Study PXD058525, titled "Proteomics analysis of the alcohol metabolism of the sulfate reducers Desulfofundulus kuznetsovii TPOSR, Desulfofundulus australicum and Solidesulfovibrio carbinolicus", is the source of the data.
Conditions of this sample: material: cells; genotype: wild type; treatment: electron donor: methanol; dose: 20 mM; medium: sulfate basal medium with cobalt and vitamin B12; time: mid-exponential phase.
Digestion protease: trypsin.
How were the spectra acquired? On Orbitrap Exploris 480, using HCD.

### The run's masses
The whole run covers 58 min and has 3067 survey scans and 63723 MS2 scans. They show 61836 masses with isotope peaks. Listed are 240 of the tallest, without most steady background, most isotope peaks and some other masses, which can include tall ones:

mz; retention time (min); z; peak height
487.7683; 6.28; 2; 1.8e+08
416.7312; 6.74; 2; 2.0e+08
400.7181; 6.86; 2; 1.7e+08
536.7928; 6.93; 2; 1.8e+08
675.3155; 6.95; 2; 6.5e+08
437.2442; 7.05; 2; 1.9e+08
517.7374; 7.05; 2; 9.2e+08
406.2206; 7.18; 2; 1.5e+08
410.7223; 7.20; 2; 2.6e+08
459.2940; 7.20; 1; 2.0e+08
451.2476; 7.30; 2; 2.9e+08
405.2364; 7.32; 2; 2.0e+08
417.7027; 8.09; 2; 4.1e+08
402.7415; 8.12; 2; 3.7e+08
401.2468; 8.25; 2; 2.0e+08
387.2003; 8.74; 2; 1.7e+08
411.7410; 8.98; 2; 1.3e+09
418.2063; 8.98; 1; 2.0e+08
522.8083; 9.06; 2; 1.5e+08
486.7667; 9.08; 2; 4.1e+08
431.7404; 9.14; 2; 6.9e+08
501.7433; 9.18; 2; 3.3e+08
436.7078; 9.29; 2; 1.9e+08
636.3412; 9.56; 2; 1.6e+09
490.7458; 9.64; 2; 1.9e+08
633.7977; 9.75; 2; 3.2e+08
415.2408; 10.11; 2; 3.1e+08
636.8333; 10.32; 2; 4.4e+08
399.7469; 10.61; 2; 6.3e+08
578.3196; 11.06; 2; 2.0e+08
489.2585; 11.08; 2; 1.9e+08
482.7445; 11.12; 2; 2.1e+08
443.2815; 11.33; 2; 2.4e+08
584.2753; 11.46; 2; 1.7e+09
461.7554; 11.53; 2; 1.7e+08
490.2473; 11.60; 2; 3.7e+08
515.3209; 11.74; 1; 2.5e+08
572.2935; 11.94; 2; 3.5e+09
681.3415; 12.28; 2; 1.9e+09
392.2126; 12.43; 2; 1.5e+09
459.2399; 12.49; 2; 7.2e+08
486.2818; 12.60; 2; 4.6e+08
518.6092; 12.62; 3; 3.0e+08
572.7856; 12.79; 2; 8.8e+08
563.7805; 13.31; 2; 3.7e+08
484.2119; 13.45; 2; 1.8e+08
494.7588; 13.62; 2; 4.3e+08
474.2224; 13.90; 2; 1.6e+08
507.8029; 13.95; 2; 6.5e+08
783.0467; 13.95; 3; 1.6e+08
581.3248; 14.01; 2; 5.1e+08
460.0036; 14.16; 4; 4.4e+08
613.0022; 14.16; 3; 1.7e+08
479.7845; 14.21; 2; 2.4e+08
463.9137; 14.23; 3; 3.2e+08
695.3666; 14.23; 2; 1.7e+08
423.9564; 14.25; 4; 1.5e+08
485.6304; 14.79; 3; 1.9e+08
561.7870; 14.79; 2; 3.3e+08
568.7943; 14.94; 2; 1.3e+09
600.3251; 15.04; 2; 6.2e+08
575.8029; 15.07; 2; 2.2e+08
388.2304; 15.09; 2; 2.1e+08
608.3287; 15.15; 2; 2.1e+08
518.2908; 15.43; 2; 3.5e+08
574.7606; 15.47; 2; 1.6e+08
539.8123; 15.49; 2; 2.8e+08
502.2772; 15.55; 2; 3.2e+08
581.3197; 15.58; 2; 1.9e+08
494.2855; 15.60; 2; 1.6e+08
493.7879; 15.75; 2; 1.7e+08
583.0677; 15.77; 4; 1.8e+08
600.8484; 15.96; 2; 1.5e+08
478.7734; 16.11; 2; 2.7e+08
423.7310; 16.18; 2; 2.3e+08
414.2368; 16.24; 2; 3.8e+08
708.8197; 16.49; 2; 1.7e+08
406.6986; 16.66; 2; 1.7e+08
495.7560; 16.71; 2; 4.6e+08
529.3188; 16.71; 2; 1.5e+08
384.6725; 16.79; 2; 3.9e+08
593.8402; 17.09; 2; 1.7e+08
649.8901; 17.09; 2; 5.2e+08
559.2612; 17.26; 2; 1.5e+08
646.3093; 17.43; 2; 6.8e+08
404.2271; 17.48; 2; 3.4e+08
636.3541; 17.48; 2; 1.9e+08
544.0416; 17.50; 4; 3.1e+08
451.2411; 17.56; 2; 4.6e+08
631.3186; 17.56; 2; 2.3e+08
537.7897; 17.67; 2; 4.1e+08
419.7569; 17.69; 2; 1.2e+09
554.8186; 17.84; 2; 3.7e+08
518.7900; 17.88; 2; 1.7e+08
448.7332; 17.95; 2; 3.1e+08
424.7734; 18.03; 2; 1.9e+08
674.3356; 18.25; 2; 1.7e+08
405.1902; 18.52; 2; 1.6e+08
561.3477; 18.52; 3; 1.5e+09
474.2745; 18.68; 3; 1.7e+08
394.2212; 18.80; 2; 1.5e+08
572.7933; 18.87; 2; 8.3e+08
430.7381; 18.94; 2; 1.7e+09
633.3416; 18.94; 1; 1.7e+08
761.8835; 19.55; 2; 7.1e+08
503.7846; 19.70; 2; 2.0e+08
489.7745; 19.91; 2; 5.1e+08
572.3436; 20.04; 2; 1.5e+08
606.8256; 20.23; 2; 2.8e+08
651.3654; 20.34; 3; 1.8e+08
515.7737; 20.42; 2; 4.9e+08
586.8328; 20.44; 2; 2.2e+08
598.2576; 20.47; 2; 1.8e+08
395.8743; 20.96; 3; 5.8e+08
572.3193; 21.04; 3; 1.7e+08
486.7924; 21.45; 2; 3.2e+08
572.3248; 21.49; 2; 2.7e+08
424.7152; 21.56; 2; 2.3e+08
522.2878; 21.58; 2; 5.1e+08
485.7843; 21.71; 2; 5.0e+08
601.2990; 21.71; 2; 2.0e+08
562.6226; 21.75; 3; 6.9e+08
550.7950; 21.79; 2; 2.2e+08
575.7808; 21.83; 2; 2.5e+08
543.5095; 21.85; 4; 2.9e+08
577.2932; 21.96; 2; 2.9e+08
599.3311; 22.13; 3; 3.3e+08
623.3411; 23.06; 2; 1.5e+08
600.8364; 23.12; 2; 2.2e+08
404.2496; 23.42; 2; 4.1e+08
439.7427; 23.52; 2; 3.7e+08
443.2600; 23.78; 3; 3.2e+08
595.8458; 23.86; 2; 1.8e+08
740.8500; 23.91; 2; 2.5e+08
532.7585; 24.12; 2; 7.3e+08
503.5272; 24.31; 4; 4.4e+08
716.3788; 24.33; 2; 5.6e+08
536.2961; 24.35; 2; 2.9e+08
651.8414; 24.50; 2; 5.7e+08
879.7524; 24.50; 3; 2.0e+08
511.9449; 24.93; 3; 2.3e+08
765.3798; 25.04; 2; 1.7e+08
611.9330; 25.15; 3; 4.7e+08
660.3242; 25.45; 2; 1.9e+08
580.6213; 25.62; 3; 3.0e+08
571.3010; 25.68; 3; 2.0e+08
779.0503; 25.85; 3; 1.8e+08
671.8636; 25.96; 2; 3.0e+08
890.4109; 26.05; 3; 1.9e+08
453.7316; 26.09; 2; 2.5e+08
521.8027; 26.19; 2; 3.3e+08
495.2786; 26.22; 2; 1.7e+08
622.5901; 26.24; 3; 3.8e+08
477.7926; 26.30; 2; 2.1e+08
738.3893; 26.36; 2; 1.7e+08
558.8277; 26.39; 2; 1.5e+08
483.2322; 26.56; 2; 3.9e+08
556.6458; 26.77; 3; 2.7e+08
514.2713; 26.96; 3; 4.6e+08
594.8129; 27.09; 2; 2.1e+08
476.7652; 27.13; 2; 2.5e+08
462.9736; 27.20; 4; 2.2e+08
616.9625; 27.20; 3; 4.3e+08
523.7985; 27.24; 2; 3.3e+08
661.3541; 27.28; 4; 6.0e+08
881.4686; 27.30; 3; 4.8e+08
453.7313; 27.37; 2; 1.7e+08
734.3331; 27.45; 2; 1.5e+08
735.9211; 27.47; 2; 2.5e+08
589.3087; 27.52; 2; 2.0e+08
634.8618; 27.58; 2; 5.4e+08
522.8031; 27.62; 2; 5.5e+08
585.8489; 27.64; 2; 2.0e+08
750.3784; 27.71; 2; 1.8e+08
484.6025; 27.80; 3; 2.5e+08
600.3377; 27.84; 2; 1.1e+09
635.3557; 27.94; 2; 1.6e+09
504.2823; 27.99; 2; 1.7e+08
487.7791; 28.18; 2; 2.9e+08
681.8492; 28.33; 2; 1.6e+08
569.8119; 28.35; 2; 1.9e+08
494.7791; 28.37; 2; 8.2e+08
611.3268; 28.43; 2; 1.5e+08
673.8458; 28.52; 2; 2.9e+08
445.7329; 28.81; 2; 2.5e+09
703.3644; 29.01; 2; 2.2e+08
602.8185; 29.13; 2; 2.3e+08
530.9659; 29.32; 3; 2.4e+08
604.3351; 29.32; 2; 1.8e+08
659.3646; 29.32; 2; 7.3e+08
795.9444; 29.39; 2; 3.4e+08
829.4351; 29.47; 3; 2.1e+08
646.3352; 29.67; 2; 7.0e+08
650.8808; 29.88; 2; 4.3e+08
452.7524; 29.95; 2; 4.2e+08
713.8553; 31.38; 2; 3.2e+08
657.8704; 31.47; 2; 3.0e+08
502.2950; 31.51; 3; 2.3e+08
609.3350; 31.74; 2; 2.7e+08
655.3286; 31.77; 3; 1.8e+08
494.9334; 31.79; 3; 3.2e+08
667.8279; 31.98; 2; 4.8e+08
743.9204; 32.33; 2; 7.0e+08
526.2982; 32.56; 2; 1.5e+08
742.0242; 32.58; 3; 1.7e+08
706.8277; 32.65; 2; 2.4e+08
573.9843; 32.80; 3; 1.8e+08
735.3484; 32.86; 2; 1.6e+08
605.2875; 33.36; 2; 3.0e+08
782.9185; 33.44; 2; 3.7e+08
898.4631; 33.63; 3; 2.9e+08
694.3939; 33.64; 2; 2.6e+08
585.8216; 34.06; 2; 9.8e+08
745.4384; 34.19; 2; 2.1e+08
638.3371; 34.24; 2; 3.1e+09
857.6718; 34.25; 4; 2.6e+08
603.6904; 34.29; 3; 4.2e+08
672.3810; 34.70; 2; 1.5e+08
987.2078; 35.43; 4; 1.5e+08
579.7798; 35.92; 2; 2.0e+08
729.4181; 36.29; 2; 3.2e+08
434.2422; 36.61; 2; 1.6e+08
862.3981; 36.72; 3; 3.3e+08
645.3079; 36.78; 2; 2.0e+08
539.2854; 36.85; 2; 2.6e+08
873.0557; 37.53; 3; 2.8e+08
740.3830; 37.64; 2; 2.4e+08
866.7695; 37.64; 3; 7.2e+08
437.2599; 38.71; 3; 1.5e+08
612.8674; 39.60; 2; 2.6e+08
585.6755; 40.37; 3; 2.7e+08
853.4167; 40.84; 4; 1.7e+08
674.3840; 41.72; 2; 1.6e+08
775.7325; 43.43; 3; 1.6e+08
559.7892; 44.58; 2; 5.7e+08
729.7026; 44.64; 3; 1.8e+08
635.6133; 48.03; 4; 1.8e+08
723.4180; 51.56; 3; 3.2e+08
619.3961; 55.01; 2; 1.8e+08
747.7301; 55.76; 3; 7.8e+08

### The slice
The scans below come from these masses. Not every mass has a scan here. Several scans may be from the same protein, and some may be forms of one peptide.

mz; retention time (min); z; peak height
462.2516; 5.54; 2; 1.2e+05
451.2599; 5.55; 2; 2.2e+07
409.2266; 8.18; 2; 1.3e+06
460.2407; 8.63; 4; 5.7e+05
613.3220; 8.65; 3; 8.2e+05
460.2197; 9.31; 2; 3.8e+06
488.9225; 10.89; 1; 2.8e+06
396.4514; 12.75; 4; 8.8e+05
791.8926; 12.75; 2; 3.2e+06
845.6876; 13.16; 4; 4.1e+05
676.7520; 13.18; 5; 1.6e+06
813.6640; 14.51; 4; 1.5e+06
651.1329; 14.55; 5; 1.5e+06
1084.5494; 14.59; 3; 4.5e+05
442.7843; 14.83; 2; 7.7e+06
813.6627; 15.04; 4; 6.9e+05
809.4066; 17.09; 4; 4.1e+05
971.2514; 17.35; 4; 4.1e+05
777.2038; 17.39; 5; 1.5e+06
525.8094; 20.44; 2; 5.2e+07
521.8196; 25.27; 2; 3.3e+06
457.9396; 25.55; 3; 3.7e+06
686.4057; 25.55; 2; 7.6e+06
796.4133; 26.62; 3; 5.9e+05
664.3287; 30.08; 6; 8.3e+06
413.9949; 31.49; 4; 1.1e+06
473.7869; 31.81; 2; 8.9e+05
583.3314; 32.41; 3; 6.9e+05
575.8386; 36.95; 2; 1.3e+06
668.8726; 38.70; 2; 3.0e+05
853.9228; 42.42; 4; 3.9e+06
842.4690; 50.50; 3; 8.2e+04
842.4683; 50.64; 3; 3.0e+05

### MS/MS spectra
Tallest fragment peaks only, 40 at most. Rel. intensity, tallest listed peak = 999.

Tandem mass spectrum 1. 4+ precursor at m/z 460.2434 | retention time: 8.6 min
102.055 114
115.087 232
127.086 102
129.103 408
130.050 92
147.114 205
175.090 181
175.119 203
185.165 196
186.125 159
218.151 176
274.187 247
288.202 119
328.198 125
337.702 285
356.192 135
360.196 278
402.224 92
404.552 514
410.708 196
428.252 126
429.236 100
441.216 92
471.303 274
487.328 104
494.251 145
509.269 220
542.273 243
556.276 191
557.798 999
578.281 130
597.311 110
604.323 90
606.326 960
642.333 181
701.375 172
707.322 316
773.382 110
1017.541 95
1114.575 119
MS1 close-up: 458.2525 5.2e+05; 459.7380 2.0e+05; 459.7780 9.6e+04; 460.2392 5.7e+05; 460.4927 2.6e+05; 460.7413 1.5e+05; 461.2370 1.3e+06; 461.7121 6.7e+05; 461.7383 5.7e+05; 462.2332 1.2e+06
Assignment: AANVAEAPPSDESKPARK
Match confidence: good
Source protein: Clp protease ClpC (C3Y92_06035, A0A4P6HI48, Solidesulfovibrio carbinolicus)
Labelled peaks:
mz,ion
102.055,imm E
115.087,a2
129.103,y1-H2O
147.114,y1
328.198,a4
356.192,b4
404.552,y11 3+
471.303,y4
509.269,y9 2+
556.276,b6
557.798,y10 2+
597.311,y11-H2O 2+
606.326,y11 2+
1017.541,y9
1114.575,y10

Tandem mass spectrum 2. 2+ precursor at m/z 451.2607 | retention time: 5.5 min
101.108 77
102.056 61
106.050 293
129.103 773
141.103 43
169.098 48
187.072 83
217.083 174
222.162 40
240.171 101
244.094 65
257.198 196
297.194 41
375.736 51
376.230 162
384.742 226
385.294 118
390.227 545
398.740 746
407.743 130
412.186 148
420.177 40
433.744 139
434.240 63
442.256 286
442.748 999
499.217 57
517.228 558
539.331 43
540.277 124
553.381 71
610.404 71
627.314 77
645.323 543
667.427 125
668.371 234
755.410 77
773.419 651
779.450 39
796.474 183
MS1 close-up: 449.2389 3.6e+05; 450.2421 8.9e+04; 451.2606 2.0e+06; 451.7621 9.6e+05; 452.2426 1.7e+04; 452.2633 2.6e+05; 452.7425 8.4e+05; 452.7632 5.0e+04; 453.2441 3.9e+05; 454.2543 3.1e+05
Assignment: KKKPAGGES
Match confidence: firm
Source protein: Clp protease ClpC (C3Y92_06035, A0A4P6HI48, Solidesulfovibrio carbinolicus)
Labelled peaks:
mz,ion
101.108,a1
102.056,imm E
106.050,y1
141.103,int PA-CO
169.098,int PA
187.072,int GE
217.083,y2-H2O
240.171,b2-NH3
244.094,int GGE
257.198,b2
297.194,b6-NH3 2+
385.294,b3
390.227,b8-NH3 2+
398.740,b8 2+
412.186,int PAGGE
420.177,y5
442.256,parent-H2O 2+
442.748,parent-NH3 2+
499.217,y6-H2O
517.228,y6
553.381,b5
610.404,b6
627.314,y7-H2O
645.323,y7
667.427,b7
755.410,y8-H2O
773.419,y8
779.450,b8-NH3
796.474,b8

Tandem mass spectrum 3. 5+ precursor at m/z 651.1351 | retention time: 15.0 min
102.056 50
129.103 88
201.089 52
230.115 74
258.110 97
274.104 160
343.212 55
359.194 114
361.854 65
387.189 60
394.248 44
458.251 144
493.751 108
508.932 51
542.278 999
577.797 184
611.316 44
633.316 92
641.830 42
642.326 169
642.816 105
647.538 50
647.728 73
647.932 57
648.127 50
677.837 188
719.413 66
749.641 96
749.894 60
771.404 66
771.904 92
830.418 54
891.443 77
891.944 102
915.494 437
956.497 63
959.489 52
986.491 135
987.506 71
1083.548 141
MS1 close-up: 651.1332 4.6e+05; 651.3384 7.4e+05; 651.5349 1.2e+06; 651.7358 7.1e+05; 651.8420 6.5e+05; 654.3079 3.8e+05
Assignment: QEPPAKPVEPEKPDAANVAEAPPSDESKPAR
Match confidence: good
Source protein: Clp protease ClpC (C3Y92_06035, A0A4P6HI48, Solidesulfovibrio carbinolicus)
Labelled peaks:
mz,ion
102.056,imm E
201.089,int AE
230.115,a2
258.110,b2
343.212,y3
361.854,y10 3+
394.248,int PPAK
493.751,y9 2+
542.278,y10 2+
577.797,y11 2+
633.316,y12-H2O 2+
647.538,parent-H2O 5+
647.728,parent-NH3 5+
647.932,parent-NH3 5+ isotope
648.127,parent-NH3 5+ 2nd isotope
677.837,y13 2+
771.904,b14 2+
891.443,b17-NH3 2+
891.944,b17-NH3 2+ isotope
959.489,b9-NH3
986.491,y9
1083.548,y10

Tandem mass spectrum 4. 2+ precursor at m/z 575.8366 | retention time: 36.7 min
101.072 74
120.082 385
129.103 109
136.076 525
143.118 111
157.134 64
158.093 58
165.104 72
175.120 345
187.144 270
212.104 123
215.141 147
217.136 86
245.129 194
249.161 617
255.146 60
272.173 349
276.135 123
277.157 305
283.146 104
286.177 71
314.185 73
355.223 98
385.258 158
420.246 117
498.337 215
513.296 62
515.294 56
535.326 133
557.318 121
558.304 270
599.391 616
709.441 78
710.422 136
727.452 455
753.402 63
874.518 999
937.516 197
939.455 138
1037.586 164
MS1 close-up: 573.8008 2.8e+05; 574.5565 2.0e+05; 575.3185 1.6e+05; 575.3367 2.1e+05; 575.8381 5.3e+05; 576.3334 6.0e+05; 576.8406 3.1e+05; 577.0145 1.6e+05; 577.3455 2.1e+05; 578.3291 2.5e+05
Assignment: LYFQTLIPR
Match confidence: firm
Source protein: ParA family protein (C3Y92_00065, A0A4V0YQB5, Solidesulfovibrio carbinolicus)
Labelled peaks:
mz,ion
101.072,imm Q
120.082,imm F
136.076,imm Y
158.093,y1-NH3
175.120,y1
187.144,int TL-CO
215.141,int TL
249.161,a2
255.146,y2-NH3
272.173,y2
276.135,int FQ
277.157,b2
355.223,y6-H2O 2+
385.258,y3
498.337,y4
599.391,y5
709.441,y6-H2O
710.422,y6-NH3
727.452,y6
874.518,y7
1037.586,y8

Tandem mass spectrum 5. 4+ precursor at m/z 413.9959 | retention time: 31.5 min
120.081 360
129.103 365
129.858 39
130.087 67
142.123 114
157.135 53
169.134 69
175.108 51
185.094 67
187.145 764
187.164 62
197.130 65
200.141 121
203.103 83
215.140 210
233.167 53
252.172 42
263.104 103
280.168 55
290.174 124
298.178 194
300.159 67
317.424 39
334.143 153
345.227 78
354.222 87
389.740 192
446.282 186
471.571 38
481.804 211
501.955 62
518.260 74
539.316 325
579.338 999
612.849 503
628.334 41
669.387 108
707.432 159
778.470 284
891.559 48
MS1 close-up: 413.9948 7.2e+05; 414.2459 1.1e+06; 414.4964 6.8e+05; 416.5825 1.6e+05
Assignment: LTTIFDALAKPHGLR
Match confidence: firm
Source protein: Uncharacterized protein (C3Y92_17065, A0A4P6I4F2, Solidesulfovibrio carbinolicus)
Labelled peaks:
mz,ion
120.081,imm F
175.108,int TT-CO
185.094,int TT-H2O
187.145,a2
197.130,b2-H2O
200.141,int AK
203.103,int TT
215.140,b2
263.104,int FD
290.174,y5 2+
298.178,b3-H2O
300.159,int DAL
334.143,int FDA
345.227,y3
354.222,y6 2+
389.740,y7 2+
446.282,y8 2+
481.804,y9 2+
539.316,y10 2+
579.338,y5
612.849,y11 2+
669.387,y12 2+
707.432,y6
778.470,y7
891.559,y8

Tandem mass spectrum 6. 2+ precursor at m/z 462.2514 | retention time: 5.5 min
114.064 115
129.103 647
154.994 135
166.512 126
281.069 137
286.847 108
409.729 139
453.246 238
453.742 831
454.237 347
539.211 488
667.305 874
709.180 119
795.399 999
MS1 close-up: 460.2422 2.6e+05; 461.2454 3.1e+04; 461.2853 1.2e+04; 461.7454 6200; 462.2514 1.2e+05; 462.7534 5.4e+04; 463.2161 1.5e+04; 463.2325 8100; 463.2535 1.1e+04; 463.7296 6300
Relative to scan 2, the neutral mass is about 21.98 Da heavier. Moved by the same mass, divided by the ion's charge: that scan's b8 2+ to 409.729, y6 to 539.211, y7 to 667.305, y8 to 795.399.
Assignment: KKKPAGGES with a sodium ion in place of a proton (+21.982 Da) (unlocalised)
Match confidence: good
Source protein: Clp protease ClpC (C3Y92_06035, A0A4P6HI48, Solidesulfovibrio carbinolicus)
Labelled peaks:
mz,ion
409.729,b8 2+
453.246,parent-H2O 2+
453.742,parent-NH3 2+
539.211,y6
667.305,y7
795.399,y8

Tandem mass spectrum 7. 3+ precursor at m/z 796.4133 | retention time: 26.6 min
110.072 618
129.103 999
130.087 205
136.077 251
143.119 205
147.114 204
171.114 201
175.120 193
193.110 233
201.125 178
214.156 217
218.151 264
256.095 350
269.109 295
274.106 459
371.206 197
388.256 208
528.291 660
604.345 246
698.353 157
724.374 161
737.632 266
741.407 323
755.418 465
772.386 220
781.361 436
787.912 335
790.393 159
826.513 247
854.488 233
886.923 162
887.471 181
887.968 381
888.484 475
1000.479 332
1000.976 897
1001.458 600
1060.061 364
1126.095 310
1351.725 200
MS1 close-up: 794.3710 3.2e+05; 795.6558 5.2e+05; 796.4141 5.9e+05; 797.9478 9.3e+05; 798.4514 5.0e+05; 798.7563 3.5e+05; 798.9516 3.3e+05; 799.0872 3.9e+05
Assignment: HMGLVSNREHDAVDPILDGIAK
Match confidence: tentative
Source protein: Cobyrinate a,c-diamide synthase (cbiA, A0A4P6HQR1, Solidesulfovibrio carbinolicus), if the peptide is right
Labelled peaks:
mz,ion
110.072,imm H
129.103,y1-H2O
130.087,y1-NH3
147.114,y1
201.125,y2-NH3
218.151,y2
269.109,b2
388.256,y4
781.361,b14 2+
790.393,parent-H2O 3+
826.513,y8
1000.479,b18 2+
1060.061,y20 2+

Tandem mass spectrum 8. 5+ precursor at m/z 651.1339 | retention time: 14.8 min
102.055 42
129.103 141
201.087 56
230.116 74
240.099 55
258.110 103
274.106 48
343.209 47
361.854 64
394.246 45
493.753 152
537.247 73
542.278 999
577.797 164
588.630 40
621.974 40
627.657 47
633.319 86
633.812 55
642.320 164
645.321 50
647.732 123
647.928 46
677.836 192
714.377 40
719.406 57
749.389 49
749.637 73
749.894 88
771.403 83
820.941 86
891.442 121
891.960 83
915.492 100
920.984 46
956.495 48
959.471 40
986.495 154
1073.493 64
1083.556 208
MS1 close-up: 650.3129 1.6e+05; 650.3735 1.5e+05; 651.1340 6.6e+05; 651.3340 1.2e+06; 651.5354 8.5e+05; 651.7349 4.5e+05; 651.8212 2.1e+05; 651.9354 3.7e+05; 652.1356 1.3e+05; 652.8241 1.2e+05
Same precursor as scan 3 and at about the same time. The peaks in common include that scan's y3, y9, y9 2+, y10, y10 2+, y10 3+, y11 2+ and y13 2+.
Assignment: QEPPAKPVEPEKPDAANVAEAPPSDESKPAR
Match confidence: good
Source protein: Clp protease ClpC (C3Y92_06035, A0A4P6HI48, Solidesulfovibrio carbinolicus)
Labelled peaks:
mz,ion
102.055,imm E
201.087,int AE
230.116,a2
240.099,b2-H2O
258.110,b2
343.209,y3
361.854,y10 3+
394.246,int PPAK
493.753,y9 2+
542.278,y10 2+
577.797,y11 2+
633.319,b18 3+
633.812,y12-NH3 2+
642.320,y12 2+
647.732,parent-NH3 5+
647.928,parent-NH3 5+ isotope
677.836,y13 2+
714.377,b13 2+
891.442,b17-NH3 2+
986.495,y9
1083.556,y10

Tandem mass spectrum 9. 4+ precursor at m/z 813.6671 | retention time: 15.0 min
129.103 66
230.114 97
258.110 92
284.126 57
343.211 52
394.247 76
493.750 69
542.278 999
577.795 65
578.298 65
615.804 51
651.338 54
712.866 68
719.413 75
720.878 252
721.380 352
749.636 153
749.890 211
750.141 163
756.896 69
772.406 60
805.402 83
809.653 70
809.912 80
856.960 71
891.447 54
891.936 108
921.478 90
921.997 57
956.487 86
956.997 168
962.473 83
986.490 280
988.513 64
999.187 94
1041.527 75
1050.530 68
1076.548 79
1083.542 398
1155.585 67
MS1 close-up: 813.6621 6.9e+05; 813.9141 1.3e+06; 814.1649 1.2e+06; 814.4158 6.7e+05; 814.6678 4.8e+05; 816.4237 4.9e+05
The same neutral mass as scan 3, in a different charge state and at about the same time. Recurring here: that scan's b2, y3, y9, y9 2+, y10, y10 2+ and y11 2+.
Assignment: QEPPAKPVEPEKPDAANVAEAPPSDESKPAR
Match confidence: tentative
Source protein: Clp protease ClpC (C3Y92_06035, A0A4P6HI48, Solidesulfovibrio carbinolicus), if the peptide is right
Labelled peaks:
mz,ion
230.114,a2
258.110,b2
284.126,int PDA
343.211,y3
394.247,int PPAK
493.750,y9 2+
542.278,y10 2+
577.795,y11 2+
578.298,y11 2+ isotope
651.338,b6
891.447,b17-NH3 2+
986.490,y9
1076.548,b21-NH3 2+
1083.542,y10

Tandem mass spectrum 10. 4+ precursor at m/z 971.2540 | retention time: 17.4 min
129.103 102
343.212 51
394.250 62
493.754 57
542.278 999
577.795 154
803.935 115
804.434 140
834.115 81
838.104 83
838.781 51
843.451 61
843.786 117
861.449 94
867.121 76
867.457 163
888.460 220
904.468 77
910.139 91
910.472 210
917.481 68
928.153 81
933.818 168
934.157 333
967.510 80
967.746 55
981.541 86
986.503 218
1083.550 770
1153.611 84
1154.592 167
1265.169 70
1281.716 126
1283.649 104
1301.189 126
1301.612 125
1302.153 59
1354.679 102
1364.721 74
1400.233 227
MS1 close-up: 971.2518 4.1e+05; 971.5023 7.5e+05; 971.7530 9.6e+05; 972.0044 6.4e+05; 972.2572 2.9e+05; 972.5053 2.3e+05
Relative to scan 3, this peptide measures about 630.35 Da heavier. The peaks in common include scan 3's y3, y9, y9 2+, y10, y10 2+ and y11 2+. Shifted by that mass: that scan's b2 to 888.460 (b7 here).
Assignment: VVFERQEPPAKPVEPEKPDAANVAEAPPSDESKPAR
Match confidence: good
Source protein: Clp protease ClpC (C3Y92_06035, A0A4P6HI48, Solidesulfovibrio carbinolicus)
Labelled peaks:
mz,ion
343.212,y3
394.250,int PPAK
493.754,y9 2+
542.278,y10 2+
577.795,y11 2+
803.935,b14 2+
804.434,b14 2+ isotope
843.451,b23 3+
843.786,b23 3+ isotope
867.121,b24 3+
867.457,b24 3+ isotope
888.460,b7
910.139,b25 3+
910.472,y26 3+
933.818,b26 3+
934.157,y27 3+
967.510,b8-H2O
986.503,y9
1083.550,y10
1153.611,b10
1154.592,y11
1281.716,b11
1283.649,y12
1354.679,y13
1364.721,b25 2+
1400.233,b26 2+

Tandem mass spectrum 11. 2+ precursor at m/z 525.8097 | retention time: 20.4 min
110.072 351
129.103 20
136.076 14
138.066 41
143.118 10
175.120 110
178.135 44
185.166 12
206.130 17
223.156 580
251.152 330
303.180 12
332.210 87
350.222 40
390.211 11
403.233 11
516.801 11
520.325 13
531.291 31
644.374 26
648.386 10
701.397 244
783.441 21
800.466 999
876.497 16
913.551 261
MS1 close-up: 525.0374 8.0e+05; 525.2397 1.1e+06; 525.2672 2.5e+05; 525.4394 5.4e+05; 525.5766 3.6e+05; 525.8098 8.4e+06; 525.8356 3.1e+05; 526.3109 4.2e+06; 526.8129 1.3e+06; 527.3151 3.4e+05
Assignment: HIVGLQLDR
Match confidence: firm
Source protein: Clp protease ClpC (C3Y92_06035, A0A4P6HI48, Solidesulfovibrio carbinolicus)
Labelled peaks:
mz,ion
110.072,imm H
175.120,y1
223.156,a2
251.152,b2
332.210,b3-H2O
350.222,b3
403.233,y3
516.801,parent-H2O 2+
520.325,b5
531.291,y4
644.374,y5
648.386,b6
701.397,y6
783.441,y7-NH3
800.466,y7
876.497,b8
913.551,y8

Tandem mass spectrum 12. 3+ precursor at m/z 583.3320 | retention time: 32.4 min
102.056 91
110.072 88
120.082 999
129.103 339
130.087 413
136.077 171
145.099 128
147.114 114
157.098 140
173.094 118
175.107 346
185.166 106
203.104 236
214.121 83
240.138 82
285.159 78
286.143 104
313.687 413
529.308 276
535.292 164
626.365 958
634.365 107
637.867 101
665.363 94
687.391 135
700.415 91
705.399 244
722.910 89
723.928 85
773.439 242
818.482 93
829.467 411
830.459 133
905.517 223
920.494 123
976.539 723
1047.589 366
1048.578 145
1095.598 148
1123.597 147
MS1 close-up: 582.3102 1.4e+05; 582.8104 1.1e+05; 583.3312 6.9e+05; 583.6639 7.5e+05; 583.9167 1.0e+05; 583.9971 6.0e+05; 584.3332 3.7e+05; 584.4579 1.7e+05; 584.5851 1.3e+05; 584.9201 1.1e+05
Assignment: TTTAVNLAASLAVMEKK
Match confidence: firm
Source protein: ParA family protein (C3Y92_00065, A0A4V0YQB5, Solidesulfovibrio carbinolicus)
Labelled peaks:
mz,ion
102.056,imm E
129.103,y1-H2O
130.087,y1-NH3
145.099,int TA-CO
147.114,y1
173.094,int TA
175.107,a2
203.104,b2
214.121,int VN
285.159,int AVN
286.143,b3-H2O
535.292,y4
634.365,y5
637.867,y12 2+
687.391,y13 2+
705.399,y6
722.910,y14 2+
773.439,y15 2+
818.482,y7
905.517,y8
976.539,y9
1047.589,y10

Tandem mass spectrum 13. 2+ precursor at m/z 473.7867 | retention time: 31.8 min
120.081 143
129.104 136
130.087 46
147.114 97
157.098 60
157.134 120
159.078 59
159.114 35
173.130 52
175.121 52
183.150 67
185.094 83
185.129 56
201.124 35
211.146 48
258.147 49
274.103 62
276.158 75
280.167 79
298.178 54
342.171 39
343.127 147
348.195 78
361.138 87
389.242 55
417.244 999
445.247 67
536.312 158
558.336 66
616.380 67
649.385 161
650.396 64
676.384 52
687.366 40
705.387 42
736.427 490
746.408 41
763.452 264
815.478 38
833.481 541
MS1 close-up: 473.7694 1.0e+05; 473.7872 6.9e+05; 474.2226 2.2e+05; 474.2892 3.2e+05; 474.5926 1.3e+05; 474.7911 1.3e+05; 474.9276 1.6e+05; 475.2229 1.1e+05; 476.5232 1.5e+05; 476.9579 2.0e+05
Assignment: IPSLFLEK
Match confidence: firm
Source protein: Cobyrinate a,c-diamide synthase (cbiA, A0A4P6HQR1, Solidesulfovibrio carbinolicus)
Labelled peaks:
mz,ion
120.081,imm F
129.104,y1-H2O
130.087,y1-NH3
147.114,y1
157.098,int PS-CO
173.130,int SL-CO
183.150,a2
185.094,int PS
201.124,int SL
211.146,b2
258.147,y2-H2O
276.158,y2
280.167,b3-H2O
298.178,b3
348.195,int SLF
389.242,y3
417.244,y7 2+
445.247,int PSLF
536.312,y4
558.336,b5
736.427,y6
815.478,y7-H2O
833.481,y7

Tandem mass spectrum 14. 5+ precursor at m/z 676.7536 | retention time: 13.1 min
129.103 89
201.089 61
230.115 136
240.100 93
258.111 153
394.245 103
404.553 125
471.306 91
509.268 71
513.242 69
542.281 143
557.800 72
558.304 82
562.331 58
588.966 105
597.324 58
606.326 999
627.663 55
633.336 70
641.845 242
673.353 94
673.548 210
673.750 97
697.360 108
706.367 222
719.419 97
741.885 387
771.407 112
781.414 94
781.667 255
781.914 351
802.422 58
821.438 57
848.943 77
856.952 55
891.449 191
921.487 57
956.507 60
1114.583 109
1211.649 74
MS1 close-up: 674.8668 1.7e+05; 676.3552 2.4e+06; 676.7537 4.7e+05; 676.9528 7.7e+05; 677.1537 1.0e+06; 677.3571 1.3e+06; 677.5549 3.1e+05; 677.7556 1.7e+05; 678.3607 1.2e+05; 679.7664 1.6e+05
Relative to scan 3, the neutral mass is about 128.09 Da heavier. Recurring here: scan 3's b2. Shifted by that mass, divided by the ion's charge: that scan's y3 to 471.306 (y4 here), y9 to 1114.583 (y10 here), y9 2+ to 557.800 (y10 2+ here), y10 to 1211.649 (y11 here), y10 2+ to 606.326 (y11 2+ here).
Assignment: QEPPAKPVEPEKPDAANVAEAPPSDESKPARK
Match confidence: good
Source protein: Clp protease ClpC (C3Y92_06035, A0A4P6HI48, Solidesulfovibrio carbinolicus)
Labelled peaks:
mz,ion
129.103,y1-H2O
201.089,int AE
230.115,a2
240.100,b2-H2O
258.111,b2
394.245,int PPAK
404.553,y11 3+
471.306,y4
509.268,y9 2+
557.800,y10 2+
558.304,y10 2+ isotope
597.324,y11-H2O 2+
606.326,y11 2+
633.336,b18 3+
641.845,y12 2+
673.353,parent-NH3 5+
673.548,parent-NH3 5+ isotope
673.750,parent-NH3 5+ 2nd isotope
697.360,y13-H2O 2+
706.367,y13 2+
741.885,y14 2+
891.449,b17-NH3 2+
1114.583,y10
1211.649,y11

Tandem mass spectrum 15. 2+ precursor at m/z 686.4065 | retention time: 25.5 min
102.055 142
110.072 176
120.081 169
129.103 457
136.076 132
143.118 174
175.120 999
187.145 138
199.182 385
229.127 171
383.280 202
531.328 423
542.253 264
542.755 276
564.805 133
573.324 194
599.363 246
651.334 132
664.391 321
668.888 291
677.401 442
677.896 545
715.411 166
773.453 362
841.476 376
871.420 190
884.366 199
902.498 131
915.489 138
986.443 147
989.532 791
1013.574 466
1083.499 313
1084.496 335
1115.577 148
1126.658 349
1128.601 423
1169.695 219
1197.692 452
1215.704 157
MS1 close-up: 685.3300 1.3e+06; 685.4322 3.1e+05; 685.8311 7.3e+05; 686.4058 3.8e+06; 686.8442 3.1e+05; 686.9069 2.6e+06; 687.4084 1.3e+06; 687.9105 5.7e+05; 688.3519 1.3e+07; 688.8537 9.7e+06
Assignment: LIRSELETALAR
Match confidence: firm
Source protein: Clp protease ClpC (C3Y92_06035, A0A4P6HI48, Solidesulfovibrio carbinolicus)
Labelled peaks:
mz,ion
102.055,imm E
175.120,y1
199.182,a2
229.127,y2-NH3
383.280,b3
531.328,y5
564.805,y10-NH3 2+
573.324,y10 2+
599.363,b5
677.401,parent-H2O 2+
677.896,parent-NH3 2+
773.453,y7
841.476,b7
902.498,y8
989.532,y9
1013.574,b9
1126.658,b10
1128.601,y10-NH3
1169.695,a11
1197.692,b11

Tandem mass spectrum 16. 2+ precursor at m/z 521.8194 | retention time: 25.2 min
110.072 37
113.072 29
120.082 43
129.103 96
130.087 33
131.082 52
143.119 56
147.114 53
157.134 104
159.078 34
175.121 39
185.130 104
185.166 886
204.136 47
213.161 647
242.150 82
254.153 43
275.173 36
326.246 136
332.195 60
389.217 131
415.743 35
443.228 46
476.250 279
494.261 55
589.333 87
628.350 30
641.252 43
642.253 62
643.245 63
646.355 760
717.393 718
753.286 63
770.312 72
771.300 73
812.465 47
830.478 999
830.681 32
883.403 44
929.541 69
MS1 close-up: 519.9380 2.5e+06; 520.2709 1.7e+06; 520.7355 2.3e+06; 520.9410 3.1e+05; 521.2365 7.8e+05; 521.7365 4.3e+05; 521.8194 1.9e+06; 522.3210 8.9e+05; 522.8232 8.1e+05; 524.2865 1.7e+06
Assignment: LVLAGLSGGAGK
Match confidence: firm
Source protein: Cobyrinate a,c-diamide synthase (cbiA, A0A4P6HQR1, Solidesulfovibrio carbinolicus)
Labelled peaks:
mz,ion
129.103,y1-H2O
130.087,y1-NH3
147.114,y1
157.134,int LA-CO
185.130,int LA
185.166,a2
204.136,y2
213.161,b2
242.150,int LAG
275.173,y3
326.246,b3
332.195,y4
389.217,y5
415.743,y10 2+
476.250,y6
589.333,y7
628.350,y8-H2O
646.355,y8
717.393,y9
812.465,y10-H2O
830.478,y10
929.541,y11

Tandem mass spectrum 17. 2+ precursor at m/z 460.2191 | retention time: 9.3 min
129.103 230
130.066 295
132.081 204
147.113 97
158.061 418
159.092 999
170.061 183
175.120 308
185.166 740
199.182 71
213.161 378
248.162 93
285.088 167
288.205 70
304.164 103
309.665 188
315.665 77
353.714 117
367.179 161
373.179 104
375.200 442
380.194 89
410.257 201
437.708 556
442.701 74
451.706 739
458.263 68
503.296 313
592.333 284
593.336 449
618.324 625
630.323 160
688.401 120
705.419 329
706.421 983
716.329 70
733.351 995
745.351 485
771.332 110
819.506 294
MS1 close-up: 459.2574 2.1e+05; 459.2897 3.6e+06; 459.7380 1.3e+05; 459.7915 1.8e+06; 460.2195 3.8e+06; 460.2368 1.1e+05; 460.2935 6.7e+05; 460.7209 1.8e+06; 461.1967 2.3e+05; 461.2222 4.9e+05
Assignment: WDDKAER
Match confidence: firm
Source protein: Clp protease ClpC (C3Y92_06035, A0A4P6HI48, Solidesulfovibrio carbinolicus)
Labelled peaks:
mz,ion
159.092,imm W
175.120,y1
304.164,y2
309.665,y5 2+
367.179,y6 2+
375.200,y3
451.706,parent-NH3 2+
503.296,y4
618.324,y5
716.329,y6-NH3
733.351,y6

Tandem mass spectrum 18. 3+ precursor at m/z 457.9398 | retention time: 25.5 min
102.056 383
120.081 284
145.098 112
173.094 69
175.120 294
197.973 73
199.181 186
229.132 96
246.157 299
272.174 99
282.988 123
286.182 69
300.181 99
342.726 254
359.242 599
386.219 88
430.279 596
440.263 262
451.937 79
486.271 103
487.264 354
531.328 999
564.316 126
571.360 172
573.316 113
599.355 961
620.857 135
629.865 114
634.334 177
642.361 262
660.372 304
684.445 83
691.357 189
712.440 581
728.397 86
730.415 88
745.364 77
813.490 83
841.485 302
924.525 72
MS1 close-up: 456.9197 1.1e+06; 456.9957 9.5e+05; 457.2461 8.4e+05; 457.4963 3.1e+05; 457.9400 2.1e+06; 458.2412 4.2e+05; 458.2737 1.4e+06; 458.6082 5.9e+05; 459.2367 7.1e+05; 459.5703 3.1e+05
Same neutral mass as scan 15, at another charge and at about the same time. Recurring here: scan 15's b5, b7, y1, y5 and y10 2+.
Assignment: LIRSELETALAR
Match confidence: firm
Source protein: Clp protease ClpC (C3Y92_06035, A0A4P6HI48, Solidesulfovibrio carbinolicus)
Labelled peaks:
mz,ion
102.056,imm E
145.098,int TA-CO
173.094,int TA
175.120,y1
199.181,a2
229.132,y2-NH3
246.157,y2
300.181,b5 2+
359.242,y3
430.279,y4
451.937,parent-H2O 3+
486.271,int IRSE
531.328,y5
564.316,y10-H2O 2+
571.360,a5
573.316,y10 2+
599.355,b5
620.857,y11-H2O 2+
629.865,y11 2+
642.361,y6-H2O
660.372,y6
684.445,a6
712.440,b6
813.490,a7
841.485,b7
924.525,b8-H2O

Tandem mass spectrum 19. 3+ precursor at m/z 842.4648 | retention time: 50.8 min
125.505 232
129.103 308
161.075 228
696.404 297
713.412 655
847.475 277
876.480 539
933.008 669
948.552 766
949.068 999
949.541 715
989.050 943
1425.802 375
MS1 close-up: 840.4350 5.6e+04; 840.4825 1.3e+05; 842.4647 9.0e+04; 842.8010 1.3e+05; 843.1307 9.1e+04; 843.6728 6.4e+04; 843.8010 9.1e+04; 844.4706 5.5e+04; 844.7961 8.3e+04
Assignment: DATNLDPFLLPPERIPSLFLEK
Match confidence: tentative
Source protein: Cobyrinate a,c-diamide synthase (cbiA, A0A4P6HQR1, Solidesulfovibrio carbinolicus), if the peptide is right
Labelled peaks:
mz,ion
129.103,y1-H2O
713.412,y12 2+
948.552,y16 2+
1425.802,y12

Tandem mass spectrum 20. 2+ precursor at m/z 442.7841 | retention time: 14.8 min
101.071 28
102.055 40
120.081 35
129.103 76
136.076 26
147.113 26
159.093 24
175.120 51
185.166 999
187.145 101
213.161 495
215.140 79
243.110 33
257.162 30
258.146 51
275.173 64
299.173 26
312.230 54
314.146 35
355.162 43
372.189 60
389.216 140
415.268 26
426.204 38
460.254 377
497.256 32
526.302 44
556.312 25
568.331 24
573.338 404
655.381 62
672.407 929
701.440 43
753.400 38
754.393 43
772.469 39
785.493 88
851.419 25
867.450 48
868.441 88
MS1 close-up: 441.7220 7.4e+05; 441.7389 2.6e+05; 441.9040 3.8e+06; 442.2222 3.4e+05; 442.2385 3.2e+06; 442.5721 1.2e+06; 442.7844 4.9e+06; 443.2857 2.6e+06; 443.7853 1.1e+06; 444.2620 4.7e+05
Assignment: VIVIANQK
Match confidence: firm
Source protein: ParA family protein (C3Y92_00065, A0A4V0YQB5, Solidesulfovibrio carbinolicus)
Labelled peaks:
mz,ion
101.071,imm Q
129.103,y1-H2O
147.113,y1
185.166,a2
213.161,b2
243.110,int NQ
257.162,y2-H2O
258.146,y2-NH3
275.173,y2
299.173,int IAN
312.230,b3
314.146,int ANQ
372.189,y3-NH3
389.216,y3
460.254,y4
556.312,y5-NH3
573.338,y5
655.381,y6-NH3
672.407,y6
785.493,y7

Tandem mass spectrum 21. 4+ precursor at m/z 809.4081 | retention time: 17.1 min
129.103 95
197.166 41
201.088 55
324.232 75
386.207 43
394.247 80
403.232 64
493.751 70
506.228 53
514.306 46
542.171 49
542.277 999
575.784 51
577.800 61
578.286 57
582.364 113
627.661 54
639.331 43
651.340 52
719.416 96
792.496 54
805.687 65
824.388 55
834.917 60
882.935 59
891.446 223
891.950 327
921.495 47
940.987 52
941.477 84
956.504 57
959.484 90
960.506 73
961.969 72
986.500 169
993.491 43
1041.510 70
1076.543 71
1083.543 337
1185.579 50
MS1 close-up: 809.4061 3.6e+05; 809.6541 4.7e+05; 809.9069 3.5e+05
Relative to scan 8, the neutral mass is about 17.03 Da lighter. Recurring here: that scan's y9, y9 2+, y10, y10 2+ and y11 2+.
Assignment: [-17.0265]-QEPPAKPVEPEKPDAANVAEAPPSDESKPAR
Match confidence: good
Source protein: Clp protease ClpC (C3Y92_06035, A0A4P6HI48, Solidesulfovibrio carbinolicus)
Labelled peaks:
mz,ion
201.088,int AE
394.247,int PPAK
493.751,y9 2+
506.228,b5
542.277,y10 2+
577.800,y11 2+
627.661,b18 3+
651.340,b19 3+
882.935,b17-NH3 2+
891.446,b17 2+
891.950,b17 2+ isotope
940.987,b18 2+
941.477,b9-H2O
959.484,b9
986.500,y9
1076.543,b21 2+
1083.543,y10
1185.579,b11

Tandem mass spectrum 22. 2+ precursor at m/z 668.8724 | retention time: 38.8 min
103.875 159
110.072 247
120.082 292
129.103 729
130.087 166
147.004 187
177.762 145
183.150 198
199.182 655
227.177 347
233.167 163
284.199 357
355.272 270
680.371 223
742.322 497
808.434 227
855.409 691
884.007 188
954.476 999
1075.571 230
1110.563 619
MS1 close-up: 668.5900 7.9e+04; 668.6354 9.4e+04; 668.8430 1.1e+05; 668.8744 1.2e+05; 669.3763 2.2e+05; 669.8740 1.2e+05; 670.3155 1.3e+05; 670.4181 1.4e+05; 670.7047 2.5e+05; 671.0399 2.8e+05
Assignment: LLGVVLTMYDGR
Match confidence: good
Source protein: ParA family protein (C3Y92_00065, A0A4V0YQB5, Solidesulfovibrio carbinolicus)
Labelled peaks:
mz,ion
199.182,a2
227.177,b2
284.199,b3
742.322,y6
855.409,y7
954.476,y8
1110.563,y10

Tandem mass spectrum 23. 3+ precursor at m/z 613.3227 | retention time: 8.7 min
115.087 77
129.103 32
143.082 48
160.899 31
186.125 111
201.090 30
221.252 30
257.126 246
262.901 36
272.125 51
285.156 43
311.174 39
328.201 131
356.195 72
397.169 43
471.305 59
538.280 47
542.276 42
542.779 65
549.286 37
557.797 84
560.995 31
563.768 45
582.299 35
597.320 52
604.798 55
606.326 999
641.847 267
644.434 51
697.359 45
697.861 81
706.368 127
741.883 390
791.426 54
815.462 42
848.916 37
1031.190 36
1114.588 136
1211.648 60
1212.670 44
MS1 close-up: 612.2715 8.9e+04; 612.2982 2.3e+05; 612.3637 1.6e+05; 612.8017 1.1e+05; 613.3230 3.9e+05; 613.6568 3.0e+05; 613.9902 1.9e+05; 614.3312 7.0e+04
The same neutral mass as scan 1, at another charge and at about the same time. Recurring here: that scan's b4, y4, y10, y10 2+ and y11 2+.
Assignment: AANVAEAPPSDESKPARK
Match confidence: firm
Source protein: Clp protease ClpC (C3Y92_06035, A0A4P6HI48, Solidesulfovibrio carbinolicus)
Labelled peaks:
mz,ion
115.087,a2
129.103,y1-H2O
143.082,b2
201.090,int AE
257.126,b3
272.125,int AEA
285.156,int ANV
328.201,a4
356.195,b4
471.305,y4
549.286,y10-NH3 2+
557.797,y10 2+
597.320,y11-H2O 2+
606.326,y11 2+
641.847,y12 2+
697.359,y13-H2O 2+
697.861,y13-NH3 2+
706.368,y13 2+
741.883,y14 2+
791.426,y15 2+
1114.588,y10
1211.648,y11

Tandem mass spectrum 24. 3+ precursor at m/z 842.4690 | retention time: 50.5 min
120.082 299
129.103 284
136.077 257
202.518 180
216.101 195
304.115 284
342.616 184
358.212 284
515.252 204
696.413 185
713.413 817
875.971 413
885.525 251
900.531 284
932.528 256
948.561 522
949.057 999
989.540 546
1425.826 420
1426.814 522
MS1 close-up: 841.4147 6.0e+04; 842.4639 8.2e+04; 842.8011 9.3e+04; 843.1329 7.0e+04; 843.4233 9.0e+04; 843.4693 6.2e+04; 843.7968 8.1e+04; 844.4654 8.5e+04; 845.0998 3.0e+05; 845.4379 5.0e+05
Assignment: DATNLDPFLLPPERIPSLFLEK
Match confidence: tentative
Source protein: Cobyrinate a,c-diamide synthase (cbiA, A0A4P6HQR1, Solidesulfovibrio carbinolicus), if the peptide is right
Labelled peaks:
mz,ion
120.082,imm F
129.103,y1-H2O
358.212,int PFL
515.252,b5
713.413,y12 2+
948.561,y16 2+
949.057,y16 2+ isotope
1425.826,y12

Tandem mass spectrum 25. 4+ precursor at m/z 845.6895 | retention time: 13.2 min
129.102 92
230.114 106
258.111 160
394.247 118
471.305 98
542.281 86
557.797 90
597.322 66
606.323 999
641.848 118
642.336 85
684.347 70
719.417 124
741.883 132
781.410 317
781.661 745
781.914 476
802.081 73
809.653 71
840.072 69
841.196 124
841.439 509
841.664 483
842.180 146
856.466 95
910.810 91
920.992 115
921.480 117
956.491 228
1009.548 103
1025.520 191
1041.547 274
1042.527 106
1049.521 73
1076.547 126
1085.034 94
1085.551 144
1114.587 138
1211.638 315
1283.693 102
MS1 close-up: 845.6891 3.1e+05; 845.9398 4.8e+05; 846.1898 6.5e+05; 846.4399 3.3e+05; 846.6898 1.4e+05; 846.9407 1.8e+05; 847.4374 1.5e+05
The same neutral mass as scan 14, at another charge and at about the same time. The peaks in common include that scan's b2, y4, y10, y10 2+, y11, y11 2+, y12 2+ and y14 2+.
Assignment: QEPPAKPVEPEKPDAANVAEAPPSDESKPARK
Match confidence: good
Source protein: Clp protease ClpC (C3Y92_06035, A0A4P6HI48, Solidesulfovibrio carbinolicus)
Labelled peaks:
mz,ion
129.102,y1-H2O
230.114,a2
258.111,b2
394.247,int PPAK
471.305,y4
557.797,y10 2+
597.322,y11-H2O 2+
606.323,y11 2+
641.848,y12 2+
741.883,y14 2+
781.410,y30 4+
781.661,y30 4+ isotope
781.914,y30 4+ 2nd isotope
802.081,y23 3+
841.196,parent-H2O 4+
841.439,parent-NH3 4+
1025.520,y20 2+
1041.547,y30 3+
1049.521,b20 2+
1076.547,b21-NH3 2+
1085.034,b21 2+
1114.587,y10
1211.638,y11

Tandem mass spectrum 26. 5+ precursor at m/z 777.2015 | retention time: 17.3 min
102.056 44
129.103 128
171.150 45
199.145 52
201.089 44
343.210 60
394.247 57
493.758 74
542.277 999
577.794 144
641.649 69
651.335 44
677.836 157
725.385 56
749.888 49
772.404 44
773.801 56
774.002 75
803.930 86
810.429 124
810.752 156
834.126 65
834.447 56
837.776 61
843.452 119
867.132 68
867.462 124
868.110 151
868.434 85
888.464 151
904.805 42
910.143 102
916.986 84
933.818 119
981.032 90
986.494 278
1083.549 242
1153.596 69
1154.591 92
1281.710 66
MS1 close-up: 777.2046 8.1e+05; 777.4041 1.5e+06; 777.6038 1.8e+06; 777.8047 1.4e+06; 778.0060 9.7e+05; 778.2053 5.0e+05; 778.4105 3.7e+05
Same neutral mass as scan 10, in a different charge state and at about the same time. Recurring here: scan 10's b26 3+, y3, y9, y9 2+, y10, y10 2+, y11 and y11 2+.
Assignment: VVFERQEPPAKPVEPEKPDAANVAEAPPSDESKPAR
Match confidence: good
Source protein: Clp protease ClpC (C3Y92_06035, A0A4P6HI48, Solidesulfovibrio carbinolicus)
Labelled peaks:
mz,ion
102.056,imm E
171.150,a2
199.145,b2
201.089,int AE
343.210,y3
394.247,int PPAK
493.758,y9 2+
542.277,y10 2+
577.794,y11 2+
677.836,y13 2+
772.404,b21 3+
773.801,parent-NH3 5+
774.002,parent-NH3 5+ isotope
803.930,b14 2+
810.429,b22 3+
843.452,b23 3+
867.132,b24 3+
867.462,b24 3+ isotope
888.464,b7
910.143,b25 3+
916.986,b16 2+
933.818,b26 3+
981.032,b17 2+
986.494,y9
1083.549,y10
1153.596,b10
1154.591,y11
1281.710,b11

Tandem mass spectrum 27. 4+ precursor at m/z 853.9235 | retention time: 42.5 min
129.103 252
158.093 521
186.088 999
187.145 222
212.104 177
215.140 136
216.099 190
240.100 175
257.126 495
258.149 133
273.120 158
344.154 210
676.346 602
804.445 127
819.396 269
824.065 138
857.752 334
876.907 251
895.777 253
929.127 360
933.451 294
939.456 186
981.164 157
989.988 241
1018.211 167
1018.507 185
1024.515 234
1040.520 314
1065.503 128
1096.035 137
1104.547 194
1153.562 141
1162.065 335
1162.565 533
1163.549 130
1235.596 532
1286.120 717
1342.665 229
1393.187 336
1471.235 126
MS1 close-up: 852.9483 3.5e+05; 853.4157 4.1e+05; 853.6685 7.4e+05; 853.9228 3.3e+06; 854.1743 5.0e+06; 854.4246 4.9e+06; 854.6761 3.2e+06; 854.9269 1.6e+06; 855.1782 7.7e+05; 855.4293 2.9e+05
Assignment: NAASQGVTLTFDQTLIDHFAEEGYKPEFGAR
Match confidence: firm
Source protein: Clp protease ClpC (C3Y92_06035, A0A4P6HI48, Solidesulfovibrio carbinolicus)
Labelled peaks:
mz,ion
158.093,a2
186.088,b2
187.145,int TL-CO
215.140,int TL
216.099,int SQ
240.100,b3-NH3
257.126,b3
258.149,int GVT
273.120,int SQG
344.154,b4
676.346,y6
804.445,y7
819.396,y14 2+
824.065,y21 3+
857.752,y22 3+
876.907,y15 2+
929.127,y24 3+
933.451,y16 2+
981.164,y26 3+
989.988,y17 2+
1024.515,y9
1040.520,y18 2+
1096.035,y19-NH3 2+
1104.547,y19 2+
1153.562,y10
1162.065,y20 2+
1162.565,y20 2+ isotope
1235.596,y21 2+
1286.120,y22 2+
1342.665,y23 2+
1393.187,y24 2+
1471.235,y26 2+

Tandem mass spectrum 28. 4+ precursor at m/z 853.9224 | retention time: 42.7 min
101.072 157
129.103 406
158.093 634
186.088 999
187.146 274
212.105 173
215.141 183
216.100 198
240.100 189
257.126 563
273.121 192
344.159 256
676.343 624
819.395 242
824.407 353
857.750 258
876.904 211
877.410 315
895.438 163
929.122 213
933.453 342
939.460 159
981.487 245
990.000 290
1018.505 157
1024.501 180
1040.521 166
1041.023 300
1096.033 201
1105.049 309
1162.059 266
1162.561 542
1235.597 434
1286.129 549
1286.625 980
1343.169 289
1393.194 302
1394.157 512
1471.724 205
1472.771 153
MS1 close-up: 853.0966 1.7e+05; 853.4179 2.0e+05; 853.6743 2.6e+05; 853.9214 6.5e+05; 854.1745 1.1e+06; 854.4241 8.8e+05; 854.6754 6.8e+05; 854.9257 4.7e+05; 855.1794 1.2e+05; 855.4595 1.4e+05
The same precursor as scan 27 and at about the same time. Shared peaks include scan 27's y17 2+, y18 2+, y20 2+, y21 2+, y22 2+, y22 3+, y24 2+ and y24 3+.
Assignment: NAASQGVTLTFDQTLIDHFAEEGYKPEFGAR
Match confidence: firm
Source protein: Clp protease ClpC (C3Y92_06035, A0A4P6HI48, Solidesulfovibrio carbinolicus)
Labelled peaks:
mz,ion
101.072,imm Q
158.093,a2
186.088,b2
187.146,int TL-CO
215.141,int TL
216.100,int SQ
240.100,b3-NH3
257.126,b3
273.121,int SQG
344.159,b4
676.343,y6
819.395,y14 2+
857.750,y22 3+
876.904,y15 2+
877.410,y15 2+ isotope
895.438,y23 3+
929.122,y24 3+
933.453,y16 2+
981.487,y17-NH3 2+
990.000,y17 2+
1040.521,y18 2+
1041.023,y18 2+ isotope
1096.033,y19-NH3 2+
1162.059,y20 2+
1162.561,y20 2+ isotope
1235.597,y21 2+
1286.129,y22 2+
1286.625,y22 2+ isotope
1393.194,y24 2+

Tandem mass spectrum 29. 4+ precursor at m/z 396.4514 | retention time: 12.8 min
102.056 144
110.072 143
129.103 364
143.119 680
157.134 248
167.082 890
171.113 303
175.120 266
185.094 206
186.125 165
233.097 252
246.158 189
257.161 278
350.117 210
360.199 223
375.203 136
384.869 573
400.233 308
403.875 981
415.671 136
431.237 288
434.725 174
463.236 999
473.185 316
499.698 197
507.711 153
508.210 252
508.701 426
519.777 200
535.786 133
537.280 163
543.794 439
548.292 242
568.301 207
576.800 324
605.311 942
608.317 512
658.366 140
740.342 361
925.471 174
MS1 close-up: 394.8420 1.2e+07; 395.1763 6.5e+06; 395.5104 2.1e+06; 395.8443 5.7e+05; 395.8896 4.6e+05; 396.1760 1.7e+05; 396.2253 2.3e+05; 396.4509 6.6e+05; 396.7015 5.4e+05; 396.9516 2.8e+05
Assignment: EMLGGGIGKGDHANAR
Match confidence: firm
Source protein: Clp protease ClpC (C3Y92_06035, A0A4P6HI48, Solidesulfovibrio carbinolicus)
Labelled peaks:
mz,ion
102.056,a1
110.072,imm H
143.119,int LG-CO
171.113,int LG
175.120,y1
186.125,int GK
233.097,a2
246.158,y2
360.199,y3
384.869,y12 3+
403.875,y13 3+
431.237,y4
434.725,y8 2+
463.236,y9 2+
519.777,y10 2+
548.292,y11 2+
568.301,y5
576.800,y12 2+
605.311,y13 2+
740.342,y7
925.471,y9

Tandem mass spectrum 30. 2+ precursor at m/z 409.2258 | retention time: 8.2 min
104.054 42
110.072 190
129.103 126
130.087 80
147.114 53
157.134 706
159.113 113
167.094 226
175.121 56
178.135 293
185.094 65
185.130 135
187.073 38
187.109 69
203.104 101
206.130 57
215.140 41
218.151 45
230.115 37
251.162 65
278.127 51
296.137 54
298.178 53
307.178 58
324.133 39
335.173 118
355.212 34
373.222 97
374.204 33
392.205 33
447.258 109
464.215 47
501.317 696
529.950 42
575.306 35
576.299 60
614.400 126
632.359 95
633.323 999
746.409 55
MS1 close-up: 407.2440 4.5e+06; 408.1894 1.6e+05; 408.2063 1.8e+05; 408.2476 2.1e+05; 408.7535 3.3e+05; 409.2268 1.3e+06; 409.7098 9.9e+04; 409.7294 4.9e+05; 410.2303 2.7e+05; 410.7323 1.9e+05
Assignment: ALGETQAK
Match confidence: firm
Source protein: Uncharacterized protein (C3Y92_17065, A0A4P6I4F2, Solidesulfovibrio carbinolicus)
Labelled peaks:
mz,ion
129.103,y1-H2O
130.087,y1-NH3
147.114,y1
157.134,a2
185.130,b2
187.073,int GE
218.151,y2
230.115,int TQ
447.258,y4
576.299,y5
633.323,y6
746.409,y7

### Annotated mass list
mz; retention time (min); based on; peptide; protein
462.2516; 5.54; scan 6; KKKPAGGES, carrying a sodium ion in place of a proton (+21.982 Da) at an undetermined site; Clp protease ClpC (A0A4P6HI48)
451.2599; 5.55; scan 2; KKKPAGGES; Clp protease ClpC (A0A4P6HI48)
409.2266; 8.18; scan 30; ALGETQAK; Uncharacterized protein (A0A4P6I4F2)
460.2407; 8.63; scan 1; AANVAEAPPSDESKPARK; Clp protease ClpC (A0A4P6HI48)
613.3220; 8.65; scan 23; AANVAEAPPSDESKPARK; Clp protease ClpC (A0A4P6HI48)
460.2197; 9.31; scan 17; WDDKAER; Clp protease ClpC (A0A4P6HI48)
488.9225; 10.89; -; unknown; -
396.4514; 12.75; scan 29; EMLGGGIGKGDHANAR; Clp protease ClpC (A0A4P6HI48)
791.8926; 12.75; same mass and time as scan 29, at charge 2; EMLGGGIGKGDHANAR; Clp protease ClpC (A0A4P6HI48)
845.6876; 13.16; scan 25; QEPPAKPVEPEKPDAANVAEAPPSDESKPARK; Clp protease ClpC (A0A4P6HI48)
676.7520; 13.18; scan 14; QEPPAKPVEPEKPDAANVAEAPPSDESKPARK; Clp protease ClpC (A0A4P6HI48)
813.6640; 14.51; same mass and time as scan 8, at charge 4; QEPPAKPVEPEKPDAANVAEAPPSDESKPAR; Clp protease ClpC (A0A4P6HI48)
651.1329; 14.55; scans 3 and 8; QEPPAKPVEPEKPDAANVAEAPPSDESKPAR; Clp protease ClpC (A0A4P6HI48)
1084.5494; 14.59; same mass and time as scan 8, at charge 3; QEPPAKPVEPEKPDAANVAEAPPSDESKPAR; Clp protease ClpC (A0A4P6HI48)
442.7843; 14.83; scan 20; VIVIANQK; ParA family protein (A0A4V0YQB5)
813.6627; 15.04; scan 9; QEPPAKPVEPEKPDAANVAEAPPSDESKPAR (uncertain); Clp protease ClpC (A0A4P6HI48), if the peptide is right
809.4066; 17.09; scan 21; [-17.0265]-QEPPAKPVEPEKPDAANVAEAPPSDESKPAR; Clp protease ClpC (A0A4P6HI48)
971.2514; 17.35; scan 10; VVFERQEPPAKPVEPEKPDAANVAEAPPSDESKPAR; Clp protease ClpC (A0A4P6HI48)
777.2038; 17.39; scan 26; VVFERQEPPAKPVEPEKPDAANVAEAPPSDESKPAR; Clp protease ClpC (A0A4P6HI48)
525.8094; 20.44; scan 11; HIVGLQLDR; Clp protease ClpC (A0A4P6HI48)
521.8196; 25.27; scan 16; LVLAGLSGGAGK; cbiA
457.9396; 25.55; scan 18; LIRSELETALAR; Clp protease ClpC (A0A4P6HI48)
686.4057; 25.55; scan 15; LIRSELETALAR; Clp protease ClpC (A0A4P6HI48)
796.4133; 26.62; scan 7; HMGLVSNREHDAVDPILDGIAK (uncertain); cbiA, if the peptide is right
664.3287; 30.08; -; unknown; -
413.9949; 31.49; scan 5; LTTIFDALAKPHGLR; Uncharacterized protein (A0A4P6I4F2)
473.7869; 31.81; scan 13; IPSLFLEK; cbiA
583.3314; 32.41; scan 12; TTTAVNLAASLAVMEKK; ParA family protein (A0A4V0YQB5)
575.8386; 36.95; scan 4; LYFQTLIPR; ParA family protein (A0A4V0YQB5)
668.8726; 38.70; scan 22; LLGVVLTMYDGR; ParA family protein (A0A4V0YQB5)
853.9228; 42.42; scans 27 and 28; NAASQGVTLTFDQTLIDHFAEEGYKPEFGAR; Clp protease ClpC (A0A4P6HI48)
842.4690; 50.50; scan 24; DATNLDPFLLPPERIPSLFLEK (uncertain); cbiA, if the peptide is right
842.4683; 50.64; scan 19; DATNLDPFLLPPERIPSLFLEK (uncertain); cbiA, if the peptide is right

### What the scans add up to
- Scans 1, 2, 3, 6, 8, 10, 11, 14, 15, 17, 18, 21, 23, 25, 26, 27, 28 and 29: 10 peptides of Clp protease ClpC (C3Y92_06035, A0A4P6HI48, Solidesulfovibrio carbinolicus). These scans cover residues 823-831, 835-865 and 870-949 of its 949 residues. Scan 9 may belong here too.
- Scans 4, 12, 20 and 22: 4 peptides of ParA family protein (C3Y92_00065, A0A4V0YQB5, Solidesulfovibrio carbinolicus). These scans cover residues 4-11, 17-33, 178-189 and 207-215 of its 256 residues.
- Scans 5 and 30: 2 peptides of Uncharacterized protein (C3Y92_17065, A0A4P6I4F2, Solidesulfovibrio carbinolicus). These scans cover residues 66-73 and 94-108 of its 177 residues.
- Scans 13 and 16: 2 peptides of Cobyrinate a,c-diamide synthase (cbiA, A0A4P6HQR1, Solidesulfovibrio carbinolicus). These scans cover residues 7-18 and 72-79 of its 476 residues. Scans 7, 19 and 24 may belong here too.